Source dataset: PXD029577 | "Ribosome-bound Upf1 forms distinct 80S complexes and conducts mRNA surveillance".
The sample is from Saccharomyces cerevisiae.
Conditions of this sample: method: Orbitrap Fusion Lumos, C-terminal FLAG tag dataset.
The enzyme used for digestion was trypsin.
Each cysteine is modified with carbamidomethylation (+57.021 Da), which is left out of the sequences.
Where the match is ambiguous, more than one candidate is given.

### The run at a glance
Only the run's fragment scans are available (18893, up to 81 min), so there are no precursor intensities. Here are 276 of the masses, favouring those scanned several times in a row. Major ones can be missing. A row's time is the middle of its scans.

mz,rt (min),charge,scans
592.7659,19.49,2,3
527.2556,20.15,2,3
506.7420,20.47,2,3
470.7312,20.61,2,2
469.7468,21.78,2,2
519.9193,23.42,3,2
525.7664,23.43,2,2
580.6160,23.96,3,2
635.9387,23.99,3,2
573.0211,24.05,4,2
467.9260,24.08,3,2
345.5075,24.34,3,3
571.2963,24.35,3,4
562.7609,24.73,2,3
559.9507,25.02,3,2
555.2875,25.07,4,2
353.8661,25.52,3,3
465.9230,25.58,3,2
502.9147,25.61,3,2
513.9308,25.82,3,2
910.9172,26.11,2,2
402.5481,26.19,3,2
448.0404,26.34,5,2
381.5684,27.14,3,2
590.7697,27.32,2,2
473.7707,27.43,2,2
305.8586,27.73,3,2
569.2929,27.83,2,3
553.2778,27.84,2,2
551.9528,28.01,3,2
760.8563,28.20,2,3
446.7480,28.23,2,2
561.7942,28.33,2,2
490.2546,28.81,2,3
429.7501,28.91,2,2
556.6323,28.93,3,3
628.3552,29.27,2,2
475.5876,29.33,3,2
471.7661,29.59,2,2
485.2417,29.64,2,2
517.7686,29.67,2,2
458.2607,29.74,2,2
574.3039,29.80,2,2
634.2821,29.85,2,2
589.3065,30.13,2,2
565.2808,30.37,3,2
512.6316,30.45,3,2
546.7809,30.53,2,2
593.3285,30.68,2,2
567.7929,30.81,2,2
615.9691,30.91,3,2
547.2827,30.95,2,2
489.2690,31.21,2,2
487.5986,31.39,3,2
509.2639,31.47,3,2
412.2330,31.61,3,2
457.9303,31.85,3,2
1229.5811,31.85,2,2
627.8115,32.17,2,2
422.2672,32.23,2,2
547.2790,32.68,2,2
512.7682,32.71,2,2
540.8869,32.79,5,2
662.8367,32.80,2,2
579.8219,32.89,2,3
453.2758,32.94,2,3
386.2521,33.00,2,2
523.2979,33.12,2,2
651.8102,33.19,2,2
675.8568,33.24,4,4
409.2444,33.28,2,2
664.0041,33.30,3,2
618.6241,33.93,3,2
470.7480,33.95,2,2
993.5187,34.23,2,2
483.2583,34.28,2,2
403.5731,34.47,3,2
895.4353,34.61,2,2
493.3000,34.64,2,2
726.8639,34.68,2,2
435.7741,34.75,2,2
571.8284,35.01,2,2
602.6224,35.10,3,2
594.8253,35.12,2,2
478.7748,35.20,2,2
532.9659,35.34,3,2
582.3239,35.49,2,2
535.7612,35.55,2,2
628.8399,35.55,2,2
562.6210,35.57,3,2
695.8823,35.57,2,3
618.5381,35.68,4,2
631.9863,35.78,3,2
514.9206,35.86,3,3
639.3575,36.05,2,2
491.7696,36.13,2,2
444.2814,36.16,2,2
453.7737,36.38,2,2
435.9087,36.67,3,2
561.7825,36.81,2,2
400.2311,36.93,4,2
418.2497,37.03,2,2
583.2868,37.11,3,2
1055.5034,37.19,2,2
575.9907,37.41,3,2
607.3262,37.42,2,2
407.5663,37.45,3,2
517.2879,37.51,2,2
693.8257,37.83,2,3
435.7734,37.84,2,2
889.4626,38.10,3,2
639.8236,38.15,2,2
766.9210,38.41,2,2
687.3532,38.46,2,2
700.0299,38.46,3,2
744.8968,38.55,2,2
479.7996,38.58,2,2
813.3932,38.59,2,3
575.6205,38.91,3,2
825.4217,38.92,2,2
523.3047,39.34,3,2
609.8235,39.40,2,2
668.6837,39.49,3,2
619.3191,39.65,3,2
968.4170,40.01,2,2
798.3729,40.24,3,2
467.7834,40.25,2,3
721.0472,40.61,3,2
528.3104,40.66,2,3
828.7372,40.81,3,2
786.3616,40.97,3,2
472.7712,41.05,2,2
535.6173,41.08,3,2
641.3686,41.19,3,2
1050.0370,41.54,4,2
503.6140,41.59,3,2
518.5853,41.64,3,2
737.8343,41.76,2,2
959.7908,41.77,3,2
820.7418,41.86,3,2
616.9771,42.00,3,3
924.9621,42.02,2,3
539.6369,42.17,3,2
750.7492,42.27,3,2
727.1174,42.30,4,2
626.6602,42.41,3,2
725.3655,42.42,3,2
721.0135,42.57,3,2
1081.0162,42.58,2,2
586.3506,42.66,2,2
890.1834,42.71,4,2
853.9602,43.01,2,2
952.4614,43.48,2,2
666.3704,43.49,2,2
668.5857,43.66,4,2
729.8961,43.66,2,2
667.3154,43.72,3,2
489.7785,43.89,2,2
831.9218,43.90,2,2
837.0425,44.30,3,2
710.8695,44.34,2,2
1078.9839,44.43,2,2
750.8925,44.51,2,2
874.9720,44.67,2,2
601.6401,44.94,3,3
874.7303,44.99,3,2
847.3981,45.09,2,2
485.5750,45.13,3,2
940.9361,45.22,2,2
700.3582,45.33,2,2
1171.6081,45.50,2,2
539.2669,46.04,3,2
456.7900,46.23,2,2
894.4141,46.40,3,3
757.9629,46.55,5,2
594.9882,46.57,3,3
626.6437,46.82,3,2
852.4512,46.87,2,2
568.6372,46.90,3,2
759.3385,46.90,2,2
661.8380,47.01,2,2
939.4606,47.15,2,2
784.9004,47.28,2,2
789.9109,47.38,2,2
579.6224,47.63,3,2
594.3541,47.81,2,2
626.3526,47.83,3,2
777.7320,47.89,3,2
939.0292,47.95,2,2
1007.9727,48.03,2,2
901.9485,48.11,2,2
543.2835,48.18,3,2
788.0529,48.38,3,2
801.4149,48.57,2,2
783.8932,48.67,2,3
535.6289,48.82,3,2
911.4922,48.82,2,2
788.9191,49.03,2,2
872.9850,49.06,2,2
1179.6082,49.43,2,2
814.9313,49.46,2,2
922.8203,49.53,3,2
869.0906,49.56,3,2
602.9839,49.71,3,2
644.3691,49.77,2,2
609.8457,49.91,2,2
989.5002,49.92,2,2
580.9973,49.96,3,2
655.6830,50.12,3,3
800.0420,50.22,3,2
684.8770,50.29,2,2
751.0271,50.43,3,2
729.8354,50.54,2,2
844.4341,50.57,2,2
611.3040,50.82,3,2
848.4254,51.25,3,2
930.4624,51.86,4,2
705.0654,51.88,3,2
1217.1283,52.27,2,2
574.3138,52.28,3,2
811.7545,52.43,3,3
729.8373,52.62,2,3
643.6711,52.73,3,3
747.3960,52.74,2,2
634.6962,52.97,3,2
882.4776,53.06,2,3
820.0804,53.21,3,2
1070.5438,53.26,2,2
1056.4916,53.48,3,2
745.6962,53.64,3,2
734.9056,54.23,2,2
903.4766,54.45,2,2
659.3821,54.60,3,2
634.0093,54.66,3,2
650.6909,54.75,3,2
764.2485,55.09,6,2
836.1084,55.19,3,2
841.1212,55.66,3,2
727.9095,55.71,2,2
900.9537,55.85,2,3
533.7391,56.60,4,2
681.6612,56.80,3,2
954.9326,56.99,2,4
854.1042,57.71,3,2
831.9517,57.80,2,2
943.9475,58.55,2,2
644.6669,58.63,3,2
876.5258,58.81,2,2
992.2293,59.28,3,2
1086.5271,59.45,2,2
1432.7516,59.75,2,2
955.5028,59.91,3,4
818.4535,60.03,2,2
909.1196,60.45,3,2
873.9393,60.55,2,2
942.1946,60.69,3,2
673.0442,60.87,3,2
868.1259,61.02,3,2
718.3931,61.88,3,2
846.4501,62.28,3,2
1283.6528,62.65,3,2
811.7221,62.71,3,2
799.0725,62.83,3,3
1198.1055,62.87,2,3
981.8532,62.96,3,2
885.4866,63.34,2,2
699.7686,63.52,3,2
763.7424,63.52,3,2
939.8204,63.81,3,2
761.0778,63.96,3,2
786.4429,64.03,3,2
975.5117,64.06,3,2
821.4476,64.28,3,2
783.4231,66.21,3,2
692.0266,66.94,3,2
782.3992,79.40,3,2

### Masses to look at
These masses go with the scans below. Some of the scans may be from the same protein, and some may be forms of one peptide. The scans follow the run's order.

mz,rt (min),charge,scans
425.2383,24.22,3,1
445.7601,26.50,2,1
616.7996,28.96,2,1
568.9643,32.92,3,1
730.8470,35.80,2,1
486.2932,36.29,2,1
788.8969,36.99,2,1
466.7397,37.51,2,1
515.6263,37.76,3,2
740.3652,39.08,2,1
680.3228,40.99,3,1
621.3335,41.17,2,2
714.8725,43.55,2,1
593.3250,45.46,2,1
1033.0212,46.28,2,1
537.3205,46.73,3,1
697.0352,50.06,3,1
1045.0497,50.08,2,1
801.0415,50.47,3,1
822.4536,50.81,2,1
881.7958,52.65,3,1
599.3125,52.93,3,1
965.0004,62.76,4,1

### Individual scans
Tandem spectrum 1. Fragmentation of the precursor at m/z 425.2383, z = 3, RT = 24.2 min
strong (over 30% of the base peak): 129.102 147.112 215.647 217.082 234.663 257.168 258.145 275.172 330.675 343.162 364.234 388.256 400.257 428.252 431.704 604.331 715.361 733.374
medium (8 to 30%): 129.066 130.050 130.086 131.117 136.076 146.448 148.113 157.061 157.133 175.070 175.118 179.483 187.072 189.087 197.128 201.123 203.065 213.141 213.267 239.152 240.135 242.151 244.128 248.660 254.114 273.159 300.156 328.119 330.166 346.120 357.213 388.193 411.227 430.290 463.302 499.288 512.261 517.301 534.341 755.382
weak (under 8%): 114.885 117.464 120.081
Explained peaks: 147.112 -> y1 +K | 275.172 -> y2 +Q | 388.256 -> y3 +I | 517.301 -> y4 +E | 604.331 -> y5 +S | 733.374 -> y6 +E | 357.213 -> b3 +IKD | 428.252 -> b4 +A | 129.102 -> y1-H2O | 130.086 -> y1-NH3 | 258.145 -> y2-NH3 | 499.288 -> y4-H2O | 715.361 -> y6-H2O | 411.227 -> b4-NH3 | 400.257 -> a4 | 300.156 -> internal DAL | 330.166 -> internal LES
Sequence: IKDALESEIQK (confidence 99%)
Source protein: Signal recognition particle receptor subunit beta (SRP102, P36057)

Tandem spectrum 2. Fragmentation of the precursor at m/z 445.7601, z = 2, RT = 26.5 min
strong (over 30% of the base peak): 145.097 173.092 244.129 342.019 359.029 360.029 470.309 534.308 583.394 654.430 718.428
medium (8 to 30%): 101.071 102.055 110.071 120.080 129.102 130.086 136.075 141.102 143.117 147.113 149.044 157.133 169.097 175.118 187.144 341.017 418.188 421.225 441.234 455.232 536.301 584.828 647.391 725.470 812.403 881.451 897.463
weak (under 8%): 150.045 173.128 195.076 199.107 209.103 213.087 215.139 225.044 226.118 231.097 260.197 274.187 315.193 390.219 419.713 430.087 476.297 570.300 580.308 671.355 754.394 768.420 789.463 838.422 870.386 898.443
Explained peaks: 175.118 -> y1 +R | 274.187 -> y2 +V | 421.225 -> y3 +M(+15.99) | 534.308 -> y4 +I | 647.391 -> y5 +I | 718.428 -> y6 +A | 789.463 -> y7 +A | 173.092 -> b2 +TA | 244.129 -> b3 +A | 470.309 -> y4-CH4SO | 583.394 -> y5-CH4SO | 654.430 -> y6-CH4SO | 725.470 -> y7-CH4SO | 226.118 -> b3-H2O | 145.097 -> a2
Sequence: TAAIIM(+15.99)VR (confidence 99%)
Source protein: General negative regulator of transcription subunit 1 (CDC39, P25655)

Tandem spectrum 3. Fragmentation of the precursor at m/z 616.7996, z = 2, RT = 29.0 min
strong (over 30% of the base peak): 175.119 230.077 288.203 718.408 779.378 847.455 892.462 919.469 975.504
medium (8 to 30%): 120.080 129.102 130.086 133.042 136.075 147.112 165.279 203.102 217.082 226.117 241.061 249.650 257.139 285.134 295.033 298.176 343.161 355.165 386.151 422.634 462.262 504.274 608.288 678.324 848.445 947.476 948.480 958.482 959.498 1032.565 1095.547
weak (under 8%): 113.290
Explained peaks: 175.119 -> y1 +R | 288.203 -> y2 +L | 504.274 -> y4 +TD | 718.408 -> y6 +TL | 847.455 -> y7 +E | 975.504 -> y8 +Q | 386.151 -> b3 +CPQ | 958.482 -> y8-NH3 | 133.042 -> a1 | 608.288 -> precursor-NH3++
Sequence: CPQETLTDLR (confidence 99%)
Source protein: Conserved oligomeric Golgi complex subunit 1 (COG1, P53079)

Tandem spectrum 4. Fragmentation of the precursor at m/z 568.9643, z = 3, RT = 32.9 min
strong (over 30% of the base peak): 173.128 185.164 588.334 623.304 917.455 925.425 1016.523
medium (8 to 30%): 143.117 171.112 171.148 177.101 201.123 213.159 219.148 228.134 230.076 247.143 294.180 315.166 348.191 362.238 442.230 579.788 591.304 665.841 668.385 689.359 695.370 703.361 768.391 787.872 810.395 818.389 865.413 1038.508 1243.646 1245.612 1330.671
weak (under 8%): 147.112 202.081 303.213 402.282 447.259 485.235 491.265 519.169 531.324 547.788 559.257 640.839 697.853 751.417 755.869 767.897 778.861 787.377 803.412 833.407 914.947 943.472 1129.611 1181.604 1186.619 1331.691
Explained peaks: 147.112 -> y1 +K | 362.238 -> y3 +SK | 588.334 -> y5 +PE | 703.361 -> y6 +D | 818.389 -> y7 +D | 917.455 -> y8 +V | 1016.523 -> y9 +V | 1129.611 -> y10 +L | 1186.619 -> y11 +G | 1243.646 -> y12 +G | 1330.671 -> y13 +S | 665.841 -> y13++ | 767.897 -> y15++ +GF | 803.412 -> y16++ +A | 171.112 -> b2 +VA | 228.134 -> b3 +G | 689.359 -> b8 | 143.117 -> a2 | 202.081 -> internal SGG | 315.166 -> internal SGGL | 442.230 -> internal PESK | 768.391 -> y15++ isotope
Sequence: VAGFSGGLVVDDPESKK (confidence 99%)
Source protein: 18S rRNA (guanine(1575)-N(7))-methyltransferase (BUD23, P25627)

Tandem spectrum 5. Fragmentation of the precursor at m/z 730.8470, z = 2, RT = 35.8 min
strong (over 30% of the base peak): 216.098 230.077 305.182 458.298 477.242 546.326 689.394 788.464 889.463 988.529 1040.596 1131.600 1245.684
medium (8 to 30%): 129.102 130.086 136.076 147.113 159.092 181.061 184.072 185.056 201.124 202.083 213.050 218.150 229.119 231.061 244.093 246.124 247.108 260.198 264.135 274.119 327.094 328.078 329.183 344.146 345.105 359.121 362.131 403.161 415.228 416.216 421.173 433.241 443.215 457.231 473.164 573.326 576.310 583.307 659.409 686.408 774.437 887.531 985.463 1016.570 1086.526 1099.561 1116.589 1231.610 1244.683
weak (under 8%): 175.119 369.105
Explained peaks: 147.113 -> y1 +K | 218.150 -> y2 +A | 305.182 -> y3 +S | 433.241 -> y4 +Q | 546.326 -> y5 +L | 659.409 -> y6 +I | 774.437 -> y7 +D | 889.463 -> y8 +D | 988.529 -> y9 +V | 1116.589 -> y10 +Q | 1231.610 -> y11 +D | 230.077 -> b2 +ND | 345.105 -> b3 +D | 473.164 -> b4 +Q | 129.102 -> y1-H2O | 130.086 -> y1-NH3 | 201.124 -> y2-NH3 | 415.228 -> y4-H2O | 416.216 -> y4-NH3 | 1099.561 -> y10-NH3 | 213.050 -> b2-NH3 | 327.094 -> b3-H2O | 328.078 -> b3-NH3 | 202.083 -> a2 | 216.098 -> internal QS | 229.119 -> internal DI | 231.061 -> internal DD | 244.093 -> internal DQ | 329.183 -> internal LQS | 344.146 -> internal DDI | 359.121 -> internal DDQ | 443.215 -> internal VDDI | 457.231 -> internal DDIL
Sequence: NDDQVDDILQSAK (confidence 99%)
Source protein: 18S rRNA (guanine(1575)-N(7))-methyltransferase (BUD23, P25627)
Probably mixed in: QYEPGTVLDPTLK, 2+, precursor 730.89. Ions: 260.198 -> y2 | 421.173 -> b3 | 458.298 -> y4 | 573.326 -> y5 | 686.408 -> y6 | 1040.596 -> y10

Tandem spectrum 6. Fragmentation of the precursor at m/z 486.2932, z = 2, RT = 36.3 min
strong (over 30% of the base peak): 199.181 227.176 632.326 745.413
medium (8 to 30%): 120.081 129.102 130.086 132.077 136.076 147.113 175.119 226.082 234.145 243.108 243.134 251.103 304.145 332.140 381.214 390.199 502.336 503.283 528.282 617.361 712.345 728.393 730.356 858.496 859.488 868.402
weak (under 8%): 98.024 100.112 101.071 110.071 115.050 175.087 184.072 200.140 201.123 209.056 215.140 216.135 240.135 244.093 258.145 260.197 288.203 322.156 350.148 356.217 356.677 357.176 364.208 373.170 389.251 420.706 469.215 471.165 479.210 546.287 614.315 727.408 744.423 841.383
Explained peaks: 147.113 -> y1 +K | 390.199 -> y3 +NE | 503.283 -> y4 +L | 632.326 -> y5 +E | 745.413 -> y6 +I | 858.496 -> y7 +L | 227.176 -> b2 +LL | 129.102 -> y1-H2O | 130.086 -> y1-NH3 | 258.145 -> y2-H2O | 373.170 -> y3-NH3 | 614.315 -> y5-H2O | 199.181 -> a2 | 215.140 -> internal IE-CO | 226.082 -> internal NE-H2O | 243.134 -> internal IE | 244.093 -> internal NE | 356.217 -> internal LIE | 357.176 -> internal ELN
Sequence: LLIELNEK (confidence 98%)
Source protein: General negative regulator of transcription subunit 1 (CDC39, P25655)

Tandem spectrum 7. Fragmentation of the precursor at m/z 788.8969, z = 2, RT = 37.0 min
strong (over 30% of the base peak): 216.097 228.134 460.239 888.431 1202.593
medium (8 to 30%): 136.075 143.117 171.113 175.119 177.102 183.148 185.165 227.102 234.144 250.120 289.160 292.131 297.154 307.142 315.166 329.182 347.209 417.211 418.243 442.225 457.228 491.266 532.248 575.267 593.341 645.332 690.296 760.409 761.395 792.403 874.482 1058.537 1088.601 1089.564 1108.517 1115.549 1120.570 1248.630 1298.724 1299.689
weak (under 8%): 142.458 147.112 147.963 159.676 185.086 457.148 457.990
Compared with scan 4, this peptide measures about 128.09 Da lighter. The peaks in common include scan 4's b2, b3 and y1. Moved by the same mass: scan 4's y3 to 234.144 (y2 here), y5 to 460.239 (y4 here), y6 to 575.267 (y5 here), y7 to 690.296 (y6 here), y9 to 888.431 (y8 here).
Explained peaks: 147.112 -> y1 +K | 234.144 -> y2 +S | 460.239 -> y4 +PE | 575.267 -> y5 +D | 690.296 -> y6 +D | 888.431 -> y8 +VV | 1058.537 -> y10 +GL | 1115.549 -> y11 +G | 1202.593 -> y12 +S | 171.113 -> b2 +VA | 228.134 -> b3 +G | 442.225 -> y4-H2O | 143.117 -> a2 | 292.131 -> internal GFS | 315.166 -> internal SGGL
Sequence: VAGFSGGLVVDDPESK (confidence 99%)
Source protein: 18S rRNA (guanine(1575)-N(7))-methyltransferase (BUD23, P25627)

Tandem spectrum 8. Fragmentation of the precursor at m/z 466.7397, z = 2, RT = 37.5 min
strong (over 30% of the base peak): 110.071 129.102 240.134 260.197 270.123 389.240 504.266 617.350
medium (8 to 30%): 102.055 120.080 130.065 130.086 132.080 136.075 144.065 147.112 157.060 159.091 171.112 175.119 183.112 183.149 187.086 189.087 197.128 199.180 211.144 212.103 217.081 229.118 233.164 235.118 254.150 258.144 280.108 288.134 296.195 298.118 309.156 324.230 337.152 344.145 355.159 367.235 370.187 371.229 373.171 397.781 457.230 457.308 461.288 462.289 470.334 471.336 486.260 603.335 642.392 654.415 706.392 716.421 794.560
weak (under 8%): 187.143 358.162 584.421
Explained peaks: 260.197 -> y2 +KL | 389.240 -> y3 +E | 504.266 -> y4 +D | 617.350 -> y5 +I | 371.229 -> y3-H2O | 486.260 -> y4-H2O | 298.118 -> b2-H2O | 102.055 -> a1 | 288.134 -> a2 | 355.159 -> internal DEK-H2O | 358.162 -> internal IDE | 373.171 -> internal DEK | 159.091 -> imm(W)
Sequence: EWIDEKL (confidence 99%)
Source protein: Signal recognition particle receptor subunit beta (SRP102, P36057)

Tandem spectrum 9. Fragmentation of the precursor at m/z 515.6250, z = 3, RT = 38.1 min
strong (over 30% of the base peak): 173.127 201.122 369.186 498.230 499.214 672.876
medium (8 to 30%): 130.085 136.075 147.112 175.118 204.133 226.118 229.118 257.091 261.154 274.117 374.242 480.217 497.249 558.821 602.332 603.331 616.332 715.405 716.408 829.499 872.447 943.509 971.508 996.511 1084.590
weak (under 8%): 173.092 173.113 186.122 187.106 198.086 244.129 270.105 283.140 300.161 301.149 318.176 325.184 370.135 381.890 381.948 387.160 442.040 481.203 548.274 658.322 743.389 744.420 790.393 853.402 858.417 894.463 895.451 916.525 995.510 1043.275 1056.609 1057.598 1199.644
Explained peaks: 147.112 -> y1 +K | 261.154 -> y2 +N | 374.242 -> y3 +I | 558.821 -> y10++ | 616.332 -> y11++ +D | 672.876 -> y12++ +L | 201.122 -> b2 +SL | 971.508 -> b9 | 130.085 -> y1-NH3 | 244.129 -> y2-NH3 | 173.127 -> a2 | 943.509 -> a9
Sequence: SLLDTGRLDTVINK (confidence 99%)
Source protein: General negative regulator of transcription subunit 1 (CDC39, P25655)

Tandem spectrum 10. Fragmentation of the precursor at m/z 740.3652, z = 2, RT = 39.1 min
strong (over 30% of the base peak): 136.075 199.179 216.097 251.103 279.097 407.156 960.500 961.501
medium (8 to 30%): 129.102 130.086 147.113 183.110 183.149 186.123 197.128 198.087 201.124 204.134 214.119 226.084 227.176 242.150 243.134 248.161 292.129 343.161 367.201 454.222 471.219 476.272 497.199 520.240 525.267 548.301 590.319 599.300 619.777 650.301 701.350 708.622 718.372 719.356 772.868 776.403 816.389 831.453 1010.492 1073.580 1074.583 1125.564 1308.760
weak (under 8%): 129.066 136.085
Explained peaks: 147.113 -> y1 +K | 248.161 -> y2 +T | 476.272 -> y4 +DL | 590.319 -> y5 +N | 718.372 -> y6 +Q | 831.453 -> y7 +L | 960.500 -> y8 +E | 1073.580 -> y9 +L | 279.097 -> b2 +DY | 407.156 -> b3 +Q | 520.240 -> b4 +L | 129.102 -> y1-H2O | 130.086 -> y1-NH3 | 701.350 -> y6-NH3 | 251.103 -> a2 | 242.150 -> internal QL | 243.134 -> internal LE | 292.129 -> internal YQ | 343.161 -> internal NDL | 471.219 -> internal LQND | 136.075 -> imm(Y) | 961.501 -> y8 isotope | 1074.583 -> y9 isotope
Sequence: DYQLELQNDLTK (confidence 90%)
Source protein: Conserved oligomeric Golgi complex subunit 1 (COG1, P53079)

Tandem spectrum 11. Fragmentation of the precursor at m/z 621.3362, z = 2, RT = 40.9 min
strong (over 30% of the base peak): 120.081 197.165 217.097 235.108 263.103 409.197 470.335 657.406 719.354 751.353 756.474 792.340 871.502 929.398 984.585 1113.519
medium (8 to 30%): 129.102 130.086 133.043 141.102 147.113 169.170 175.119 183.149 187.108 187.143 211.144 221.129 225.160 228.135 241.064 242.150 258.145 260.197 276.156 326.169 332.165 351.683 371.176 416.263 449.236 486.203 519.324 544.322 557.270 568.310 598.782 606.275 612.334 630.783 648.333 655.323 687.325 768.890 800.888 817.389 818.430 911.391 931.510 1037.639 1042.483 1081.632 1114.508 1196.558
Explained peaks: 175.119 -> y1 +R | 416.263 -> y3 +LQ | 544.322 -> y4 +Q | 657.406 -> y5 +L | 756.474 -> y6 +V | 871.502 -> y7 +D | 984.585 -> y8 +L | 1081.632 -> y9 +P | 371.176 -> b3 +CPL | 486.203 -> b4 +D | 133.043 -> a1 | 612.334 -> precursor-H2O++
Sequence: CPLDVLQLQR (confidence 99%)
Source protein: General negative regulator of transcription subunit 1 (CDC39, P25655)

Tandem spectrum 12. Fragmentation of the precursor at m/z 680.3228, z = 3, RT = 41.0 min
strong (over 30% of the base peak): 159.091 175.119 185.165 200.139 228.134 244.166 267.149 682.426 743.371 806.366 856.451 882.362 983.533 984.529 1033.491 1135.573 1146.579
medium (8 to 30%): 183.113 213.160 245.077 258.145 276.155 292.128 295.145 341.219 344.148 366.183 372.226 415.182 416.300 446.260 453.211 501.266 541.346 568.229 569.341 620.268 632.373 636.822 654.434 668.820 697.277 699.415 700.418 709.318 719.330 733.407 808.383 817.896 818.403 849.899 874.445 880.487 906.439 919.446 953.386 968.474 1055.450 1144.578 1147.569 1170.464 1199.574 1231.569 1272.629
Explained peaks: 244.166 -> y2 +PK | 372.226 -> y4 +GA | 501.266 -> y5 +E | 743.371 -> y7 +NQ | 856.451 -> y8 +I | 1231.569 -> y11 +SCQ | 295.145 -> b2 +FF | 366.183 -> b3 +A | 709.318 -> b6 +VDE | 808.383 -> b7 +V | 1055.450 -> b9 +SC | 267.149 -> a2 | 344.148 -> internal VDE | 415.182 -> internal AVDE
Sequence: FFAVDEVSCQINQEGAPK (confidence 99%)
Source protein: General negative regulator of transcription subunit 1 (CDC39, P25655)

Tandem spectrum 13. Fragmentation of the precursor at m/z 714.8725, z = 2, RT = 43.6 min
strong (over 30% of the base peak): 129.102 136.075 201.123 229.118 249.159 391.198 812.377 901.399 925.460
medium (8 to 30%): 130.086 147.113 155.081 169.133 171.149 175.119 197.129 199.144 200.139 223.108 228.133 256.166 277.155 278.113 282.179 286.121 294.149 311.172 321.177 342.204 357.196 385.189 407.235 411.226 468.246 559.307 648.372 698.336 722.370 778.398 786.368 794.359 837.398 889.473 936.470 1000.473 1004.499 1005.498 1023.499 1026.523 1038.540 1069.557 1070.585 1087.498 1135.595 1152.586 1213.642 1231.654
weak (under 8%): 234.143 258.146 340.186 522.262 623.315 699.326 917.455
Explained peaks: 147.113 -> y1 +K | 234.143 -> y2 +S | 321.177 -> y3 +S | 468.246 -> y4 +F | 698.336 -> y6 +TE | 812.377 -> y7 +N | 925.460 -> y8 +L | 1038.540 -> y9 +L | 1152.586 -> y10 +N | 277.155 -> b2 +LY | 391.198 -> b3 +N | 129.102 -> y1-H2O | 130.086 -> y1-NH3 | 794.359 -> y7-H2O | 249.159 -> a2 | 136.075 -> imm(Y)
Sequence: LYNLLNTEFSSK (confidence 99%)
Source protein: Conserved oligomeric Golgi complex subunit 1 (COG1, P53079)
Probably mixed in: DILSVDYTDIM(+15.99)K, 2+, precursor 714.85. Ions: 229.118 -> b2 | 294.149 -> y2 | 342.204 -> b3 | 522.262 -> y4 | 786.368 -> y6 | 901.399 -> y7 | 1087.498 -> y9

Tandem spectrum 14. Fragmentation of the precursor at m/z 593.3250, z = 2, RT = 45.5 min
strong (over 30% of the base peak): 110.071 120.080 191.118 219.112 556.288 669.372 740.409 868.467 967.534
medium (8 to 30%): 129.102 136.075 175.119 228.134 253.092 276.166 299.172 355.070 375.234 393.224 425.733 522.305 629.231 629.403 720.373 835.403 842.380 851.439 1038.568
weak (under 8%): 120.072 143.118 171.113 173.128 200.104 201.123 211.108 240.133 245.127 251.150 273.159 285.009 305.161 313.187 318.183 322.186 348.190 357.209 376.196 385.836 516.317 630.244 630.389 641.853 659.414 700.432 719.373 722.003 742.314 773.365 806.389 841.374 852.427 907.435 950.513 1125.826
Explained peaks: 175.119 -> y1 +R | 322.186 -> y2 +F | 393.224 -> y3 +A | 556.288 -> y4 +Y | 669.372 -> y5 +I | 740.409 -> y6 +A | 868.467 -> y7 +Q | 967.534 -> y8 +V | 1038.568 -> y9 +A | 219.112 -> b2 +FA | 318.183 -> b3 +V | 305.161 -> y2-NH3 | 376.196 -> y3-NH3 | 851.439 -> y7-NH3 | 950.513 -> y8-NH3 | 191.118 -> a2 | 143.118 -> internal AV-CO | 171.113 -> internal AV | 200.104 -> internal QA | 228.134 -> internal VQ | 299.172 -> internal AVQ | 313.187 -> internal QAI | 348.190 -> internal AIY | 120.080 -> imm(F) | 136.075 -> imm(Y)
Sequence: FAVQAIYAFR (confidence 99%)
Source protein: General negative regulator of transcription subunit 1 (CDC39, P25655)

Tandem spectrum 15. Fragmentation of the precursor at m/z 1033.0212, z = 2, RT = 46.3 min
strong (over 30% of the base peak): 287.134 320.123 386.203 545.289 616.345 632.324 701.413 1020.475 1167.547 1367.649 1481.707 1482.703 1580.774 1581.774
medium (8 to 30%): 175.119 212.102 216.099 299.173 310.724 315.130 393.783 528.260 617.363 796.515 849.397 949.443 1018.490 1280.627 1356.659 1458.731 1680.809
Explained peaks: 175.119 -> y1 +R | 545.289 -> y4 +PLC | 632.324 -> y5 +S | 949.443 -> y8 +TSE | 1020.475 -> y9 +A | 1167.547 -> y10 +F | 1280.627 -> y11 +L | 1367.649 -> y12 +S | 1481.707 -> y13 +N | 1580.774 -> y14 +V | 386.203 -> b4 | 528.260 -> y4-NH3 | 216.099 -> internal SQ | 287.134 -> internal SQA | 299.173 -> internal QAV | 1482.703 -> y13 isotope | 1581.774 -> y14 isotope
Sequence: VSQAVVNSLFATSESPLCR (confidence 99%)
Source protein: General negative regulator of transcription subunit 1 (CDC39, P25655)

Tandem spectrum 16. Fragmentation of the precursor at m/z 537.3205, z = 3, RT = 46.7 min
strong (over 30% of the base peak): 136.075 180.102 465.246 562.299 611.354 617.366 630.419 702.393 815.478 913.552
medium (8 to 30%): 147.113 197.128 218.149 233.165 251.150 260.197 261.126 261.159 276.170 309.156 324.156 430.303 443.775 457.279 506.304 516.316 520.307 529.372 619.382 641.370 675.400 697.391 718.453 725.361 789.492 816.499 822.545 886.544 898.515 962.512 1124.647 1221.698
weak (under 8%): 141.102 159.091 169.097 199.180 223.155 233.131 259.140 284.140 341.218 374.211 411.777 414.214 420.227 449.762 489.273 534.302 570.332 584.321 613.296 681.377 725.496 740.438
Explained peaks: 147.113 -> y1 +K | 260.197 -> y2 +L | 430.303 -> y4 +GI | 529.372 -> y5 +V | 630.419 -> y6 +T | 816.499 -> y7 +W | 913.552 -> y8 +P | 457.279 -> y8++ | 1124.647 -> y10 +PN | 1221.698 -> y11 +P | 611.354 -> y11++ | 675.400 -> y12++ +K | 261.159 -> b2 +IF | 233.165 -> a2 | 309.156 -> internal PPN | 159.091 -> imm(W)
Sequence: IFKPPNPWTVGILK (confidence 99%)
Source protein: General negative regulator of transcription subunit 1 (CDC39, P25655)

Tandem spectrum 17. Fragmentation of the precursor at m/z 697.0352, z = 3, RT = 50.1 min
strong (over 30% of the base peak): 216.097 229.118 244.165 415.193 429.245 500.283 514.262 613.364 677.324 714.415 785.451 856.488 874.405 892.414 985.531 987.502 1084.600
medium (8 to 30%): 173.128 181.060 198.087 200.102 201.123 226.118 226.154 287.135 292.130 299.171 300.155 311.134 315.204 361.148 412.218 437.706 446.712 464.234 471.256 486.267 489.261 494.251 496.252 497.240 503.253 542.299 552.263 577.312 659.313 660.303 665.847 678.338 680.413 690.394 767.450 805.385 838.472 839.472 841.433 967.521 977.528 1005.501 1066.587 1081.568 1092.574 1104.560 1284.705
Explained peaks: 244.165 -> y2 +PK | 315.204 -> y3 +A | 429.245 -> y4 +N | 500.283 -> y5 +A | 613.364 -> y6 +L | 714.415 -> y7 +T | 785.451 -> y8 +A | 856.488 -> y9 +A | 985.531 -> y10 +E | 1084.600 -> y11 +V | 1284.705 -> y13 +SI | 216.097 -> b2 +SQ | 287.135 -> b3 +A | 415.193 -> b4 +Q | 514.262 -> b5 +V | 677.324 -> b6 +Y | 805.385 -> b7 +Q | 892.414 -> b8 +S | 1005.501 -> b9 +I | 1104.560 -> b10 +V | 226.154 -> y2-H2O | 412.218 -> y4-NH3 | 838.472 -> y9-H2O | 967.521 -> y10-H2O | 1066.587 -> y11-H2O | 198.087 -> b2-H2O | 496.252 -> b5-H2O | 497.240 -> b5-NH3 | 659.313 -> b6-H2O | 660.303 -> b6-NH3 | 874.405 -> b8-H2O | 486.267 -> a5 | 173.128 -> internal SI-CO | 200.102 -> internal QA | 201.123 -> internal SI | 229.118 -> internal VE | 292.130 -> internal YQ | 299.171 -> internal AQV | 300.155 -> internal VEA
Sequence: SQAQVYQSIVEAATLANAPK (confidence 99%)
Source protein: General negative regulator of transcription subunit 1 (CDC39, P25655)

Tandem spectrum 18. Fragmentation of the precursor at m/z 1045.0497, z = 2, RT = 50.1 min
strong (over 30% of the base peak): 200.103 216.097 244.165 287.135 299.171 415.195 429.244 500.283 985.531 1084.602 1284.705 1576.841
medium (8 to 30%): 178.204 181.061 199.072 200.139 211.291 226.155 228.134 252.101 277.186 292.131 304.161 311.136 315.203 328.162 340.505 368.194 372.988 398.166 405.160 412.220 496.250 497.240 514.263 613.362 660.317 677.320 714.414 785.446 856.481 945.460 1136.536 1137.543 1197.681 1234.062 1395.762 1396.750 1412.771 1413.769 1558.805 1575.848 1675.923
Same neutral mass as scan 17, at another charge and at about the same time. Shared peaks include scan 17's y5, y6, y7, y8, y9, y10, y11 and y13.
Explained peaks: 244.165 -> y2 +PK | 315.203 -> y3 +A | 429.244 -> y4 +N | 500.283 -> y5 +A | 613.362 -> y6 +L | 714.414 -> y7 +T | 785.446 -> y8 +A | 856.481 -> y9 +A | 985.531 -> y10 +E | 1084.602 -> y11 +V | 1197.681 -> y12 +I | 1284.705 -> y13 +S | 1412.771 -> y14 +Q | 1575.848 -> y15 +Y | 216.097 -> b2 +SQ | 287.135 -> b3 +A | 415.195 -> b4 +Q | 514.263 -> b5 +V | 677.320 -> b6 +Y | 226.155 -> y2-H2O | 412.220 -> y4-NH3 | 1395.762 -> y14-NH3 | 1558.805 -> y15-NH3 | 199.072 -> b2-NH3 | 398.166 -> b4-NH3 | 496.250 -> b5-H2O | 497.240 -> b5-NH3 | 200.103 -> internal QA | 200.139 -> internal QV-CO | 228.134 -> internal QV | 292.131 -> internal YQ | 299.171 -> internal AQV | 328.162 -> internal QAQ | 1413.769 -> y14 isotope
Sequence: SQAQVYQSIVEAATLANAPK (confidence 99%)
Source protein: General negative regulator of transcription subunit 1 (CDC39, P25655)

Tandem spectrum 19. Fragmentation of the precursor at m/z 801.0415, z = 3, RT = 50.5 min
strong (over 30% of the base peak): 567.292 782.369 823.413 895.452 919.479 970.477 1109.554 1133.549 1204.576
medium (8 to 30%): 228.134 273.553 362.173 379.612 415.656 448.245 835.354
Explained peaks: 782.369 -> y7 | 895.452 -> y8 +L | 1109.554 -> y10 +DV | 228.134 -> b2 +IN | 835.354 -> b7
Sequence: INEEDYAENTLDVLQSTDGFK (confidence 90%)
Source protein: Signal recognition particle receptor subunit beta (SRP102, P36057)

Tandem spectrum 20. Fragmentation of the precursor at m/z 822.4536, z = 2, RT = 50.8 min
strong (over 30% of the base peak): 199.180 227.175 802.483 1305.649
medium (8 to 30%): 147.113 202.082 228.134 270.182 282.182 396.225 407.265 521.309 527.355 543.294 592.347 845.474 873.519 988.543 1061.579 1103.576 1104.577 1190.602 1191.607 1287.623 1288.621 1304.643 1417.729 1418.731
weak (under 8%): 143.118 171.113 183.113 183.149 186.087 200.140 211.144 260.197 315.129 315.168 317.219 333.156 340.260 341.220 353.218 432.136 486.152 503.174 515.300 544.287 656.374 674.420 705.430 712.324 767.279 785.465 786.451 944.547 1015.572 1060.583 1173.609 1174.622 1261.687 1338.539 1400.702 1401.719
Explained peaks: 147.113 -> y1 +K | 260.197 -> y2 +L | 407.265 -> y3 +F | 521.309 -> y4 +N | 592.347 -> y5 +A | 705.430 -> y6 +I | 802.483 -> y7 +P | 873.519 -> y8 +A | 988.543 -> y9 +D | 1103.576 -> y10 +D | 1190.602 -> y11 +S | 1304.643 -> y12 +N | 1417.729 -> y13 +I | 227.175 -> b2 +II | 340.260 -> b3 +I | 785.465 -> y7-NH3 | 1287.623 -> y12-NH3 | 1400.702 -> y13-NH3 | 199.180 -> a2 | 183.149 -> internal PI-CO | 186.087 -> internal AN | 200.140 -> internal IN-CO | 202.082 -> internal NS | 211.144 -> internal PI | 228.134 -> internal IN | 282.182 -> internal API | 315.168 -> internal INS | 333.156 -> internal ANF | 341.220 -> internal IIN | 353.218 -> internal APIA | 396.225 -> internal PIAN | 432.136 -> internal NSDD | 543.294 -> internal PIANF | 656.374 -> internal PIANFL | 1104.577 -> y10 isotope | 1191.607 -> y11 isotope | 1288.621 -> y12-NH3 isotope | 1305.649 -> y12 isotope | 1418.731 -> y13 isotope
Sequence: IIINSDDAPIANFLK (confidence 99%)
Source protein: General negative regulator of transcription subunit 1 (CDC39, P25655)

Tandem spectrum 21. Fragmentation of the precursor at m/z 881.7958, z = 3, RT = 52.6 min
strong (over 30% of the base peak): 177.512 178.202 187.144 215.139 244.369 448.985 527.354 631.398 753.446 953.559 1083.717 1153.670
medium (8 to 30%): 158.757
Explained peaks: 527.354 -> y5 | 753.446 -> y7 +PE | 953.559 -> y9 +SL | 1153.670 -> y11 +SL | 187.144 -> internal IT-CO | 215.139 -> internal IT
Sequence: ADQPFITQNTNPYSLSLPEPLGLK (confidence 60%); else other (confidence 40%)
Source protein: General negative regulator of transcription subunit 1 (CDC39, P25655), if the peptide is right

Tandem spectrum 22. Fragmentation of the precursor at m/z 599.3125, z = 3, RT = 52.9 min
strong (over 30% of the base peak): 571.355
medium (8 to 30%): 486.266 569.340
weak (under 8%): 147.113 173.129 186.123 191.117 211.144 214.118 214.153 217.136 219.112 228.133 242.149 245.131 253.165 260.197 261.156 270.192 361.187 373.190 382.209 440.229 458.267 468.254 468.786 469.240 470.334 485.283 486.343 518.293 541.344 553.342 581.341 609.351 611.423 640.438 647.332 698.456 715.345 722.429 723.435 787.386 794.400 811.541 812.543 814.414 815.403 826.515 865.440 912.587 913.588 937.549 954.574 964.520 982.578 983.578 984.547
Explained peaks: 147.113 -> y1 +K | 261.156 -> y2 +N | 518.293 -> y5 +GSI | 647.332 -> y6 +E | 794.400 -> y7 +F | 865.440 -> y8 +A | 219.112 -> b2 +FA | 715.345 -> b7-H2O | 814.414 -> b8-H2O | 191.117 -> a2
Sequence: FANLEASVVAFEGSINK (confidence 90%)
Source protein: Signal recognition particle receptor subunit beta (SRP102, P36057)

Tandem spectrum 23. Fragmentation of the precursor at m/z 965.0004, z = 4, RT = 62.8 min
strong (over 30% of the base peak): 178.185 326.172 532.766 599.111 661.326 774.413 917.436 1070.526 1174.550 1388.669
Explained peaks: 661.326 -> y5 | 917.436 -> y7 +QQ | 1174.550 -> y9 +EQ | 1388.669 -> y11 +TL | 774.413 -> b7 | 326.172 -> internal PEV
Sequence: SLKPSNFINTPEVIETLSGALGSITLEQQQTEQQR (confidence 60%); else other (confidence 40%)
Source protein: General negative regulator of transcription subunit 1 (CDC39, P25655), if the peptide is right

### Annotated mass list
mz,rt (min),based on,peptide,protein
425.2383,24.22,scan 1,IKDALESEIQK,SRP102
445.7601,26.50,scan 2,TAAIIM(+15.99)VR,CDC39
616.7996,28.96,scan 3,CPQETLTDLR,COG1
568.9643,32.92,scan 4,VAGFSGGLVVDDPESKK,BUD23
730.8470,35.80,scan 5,NDDQVDDILQSAK,BUD23
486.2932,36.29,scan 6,LLIELNEK,CDC39
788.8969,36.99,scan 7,VAGFSGGLVVDDPESK,BUD23
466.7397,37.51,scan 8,EWIDEKL,SRP102
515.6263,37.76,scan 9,SLLDTGRLDTVINK,CDC39
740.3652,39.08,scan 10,DYQLELQNDLTK,COG1
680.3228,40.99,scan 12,FFAVDEVSCQINQEGAPK,CDC39
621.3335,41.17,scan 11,CPLDVLQLQR,CDC39
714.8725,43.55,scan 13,LYNLLNTEFSSK,COG1
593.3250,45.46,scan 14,FAVQAIYAFR,CDC39
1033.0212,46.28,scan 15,VSQAVVNSLFATSESPLCR,CDC39
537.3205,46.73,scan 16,IFKPPNPWTVGILK,CDC39
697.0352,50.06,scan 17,SQAQVYQSIVEAATLANAPK,CDC39
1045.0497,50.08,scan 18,SQAQVYQSIVEAATLANAPK,CDC39
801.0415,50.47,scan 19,INEEDYAENTLDVLQSTDGFK,SRP102
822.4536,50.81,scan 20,IIINSDDAPIANFLK,CDC39
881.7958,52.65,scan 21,ADQPFITQNTNPYSLSLPEPLGLK (uncertain),"CDC39, if the peptide is right"
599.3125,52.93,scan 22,FANLEASVVAFEGSINK,SRP102
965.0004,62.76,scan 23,SLKPSNFINTPEVIETLSGALGSITLEQQQTEQQR (uncertain),"CDC39, if the peptide is right"

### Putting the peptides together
- Scans 1, 8, 19 and 22: 4 peptides of Signal recognition particle receptor subunit beta (SRP102, P36057). These scans cover residues 167-177, 193-230 and 238-244 of its 244 residues.
- Scans 2, 6, 9, 11, 12, 14, 15, 16, 17, 18 and 20: 10 peptides of General negative regulator of transcription subunit 1 (CDC39, P25655). These scans cover residues 446-474, 549-558, 702-711, 733-752, 766-783, 937-958, 1138-1145 and 1420-1438 of its 2108 residues. Scans 21 and 23 may belong here too.
- Scans 3, 10 and 13: 3 peptides of Conserved oligomeric Golgi complex subunit 1 (COG1, P53079). These scans cover residues 18-29, 186-197 and 353-362 of its 417 residues.
- Scans 4, 5 and 7: 3 peptides of 18S rRNA (guanine(1575)-N(7))-methyltransferase (BUD23, P25627). These scans cover residues 162-191 of its 275 residues.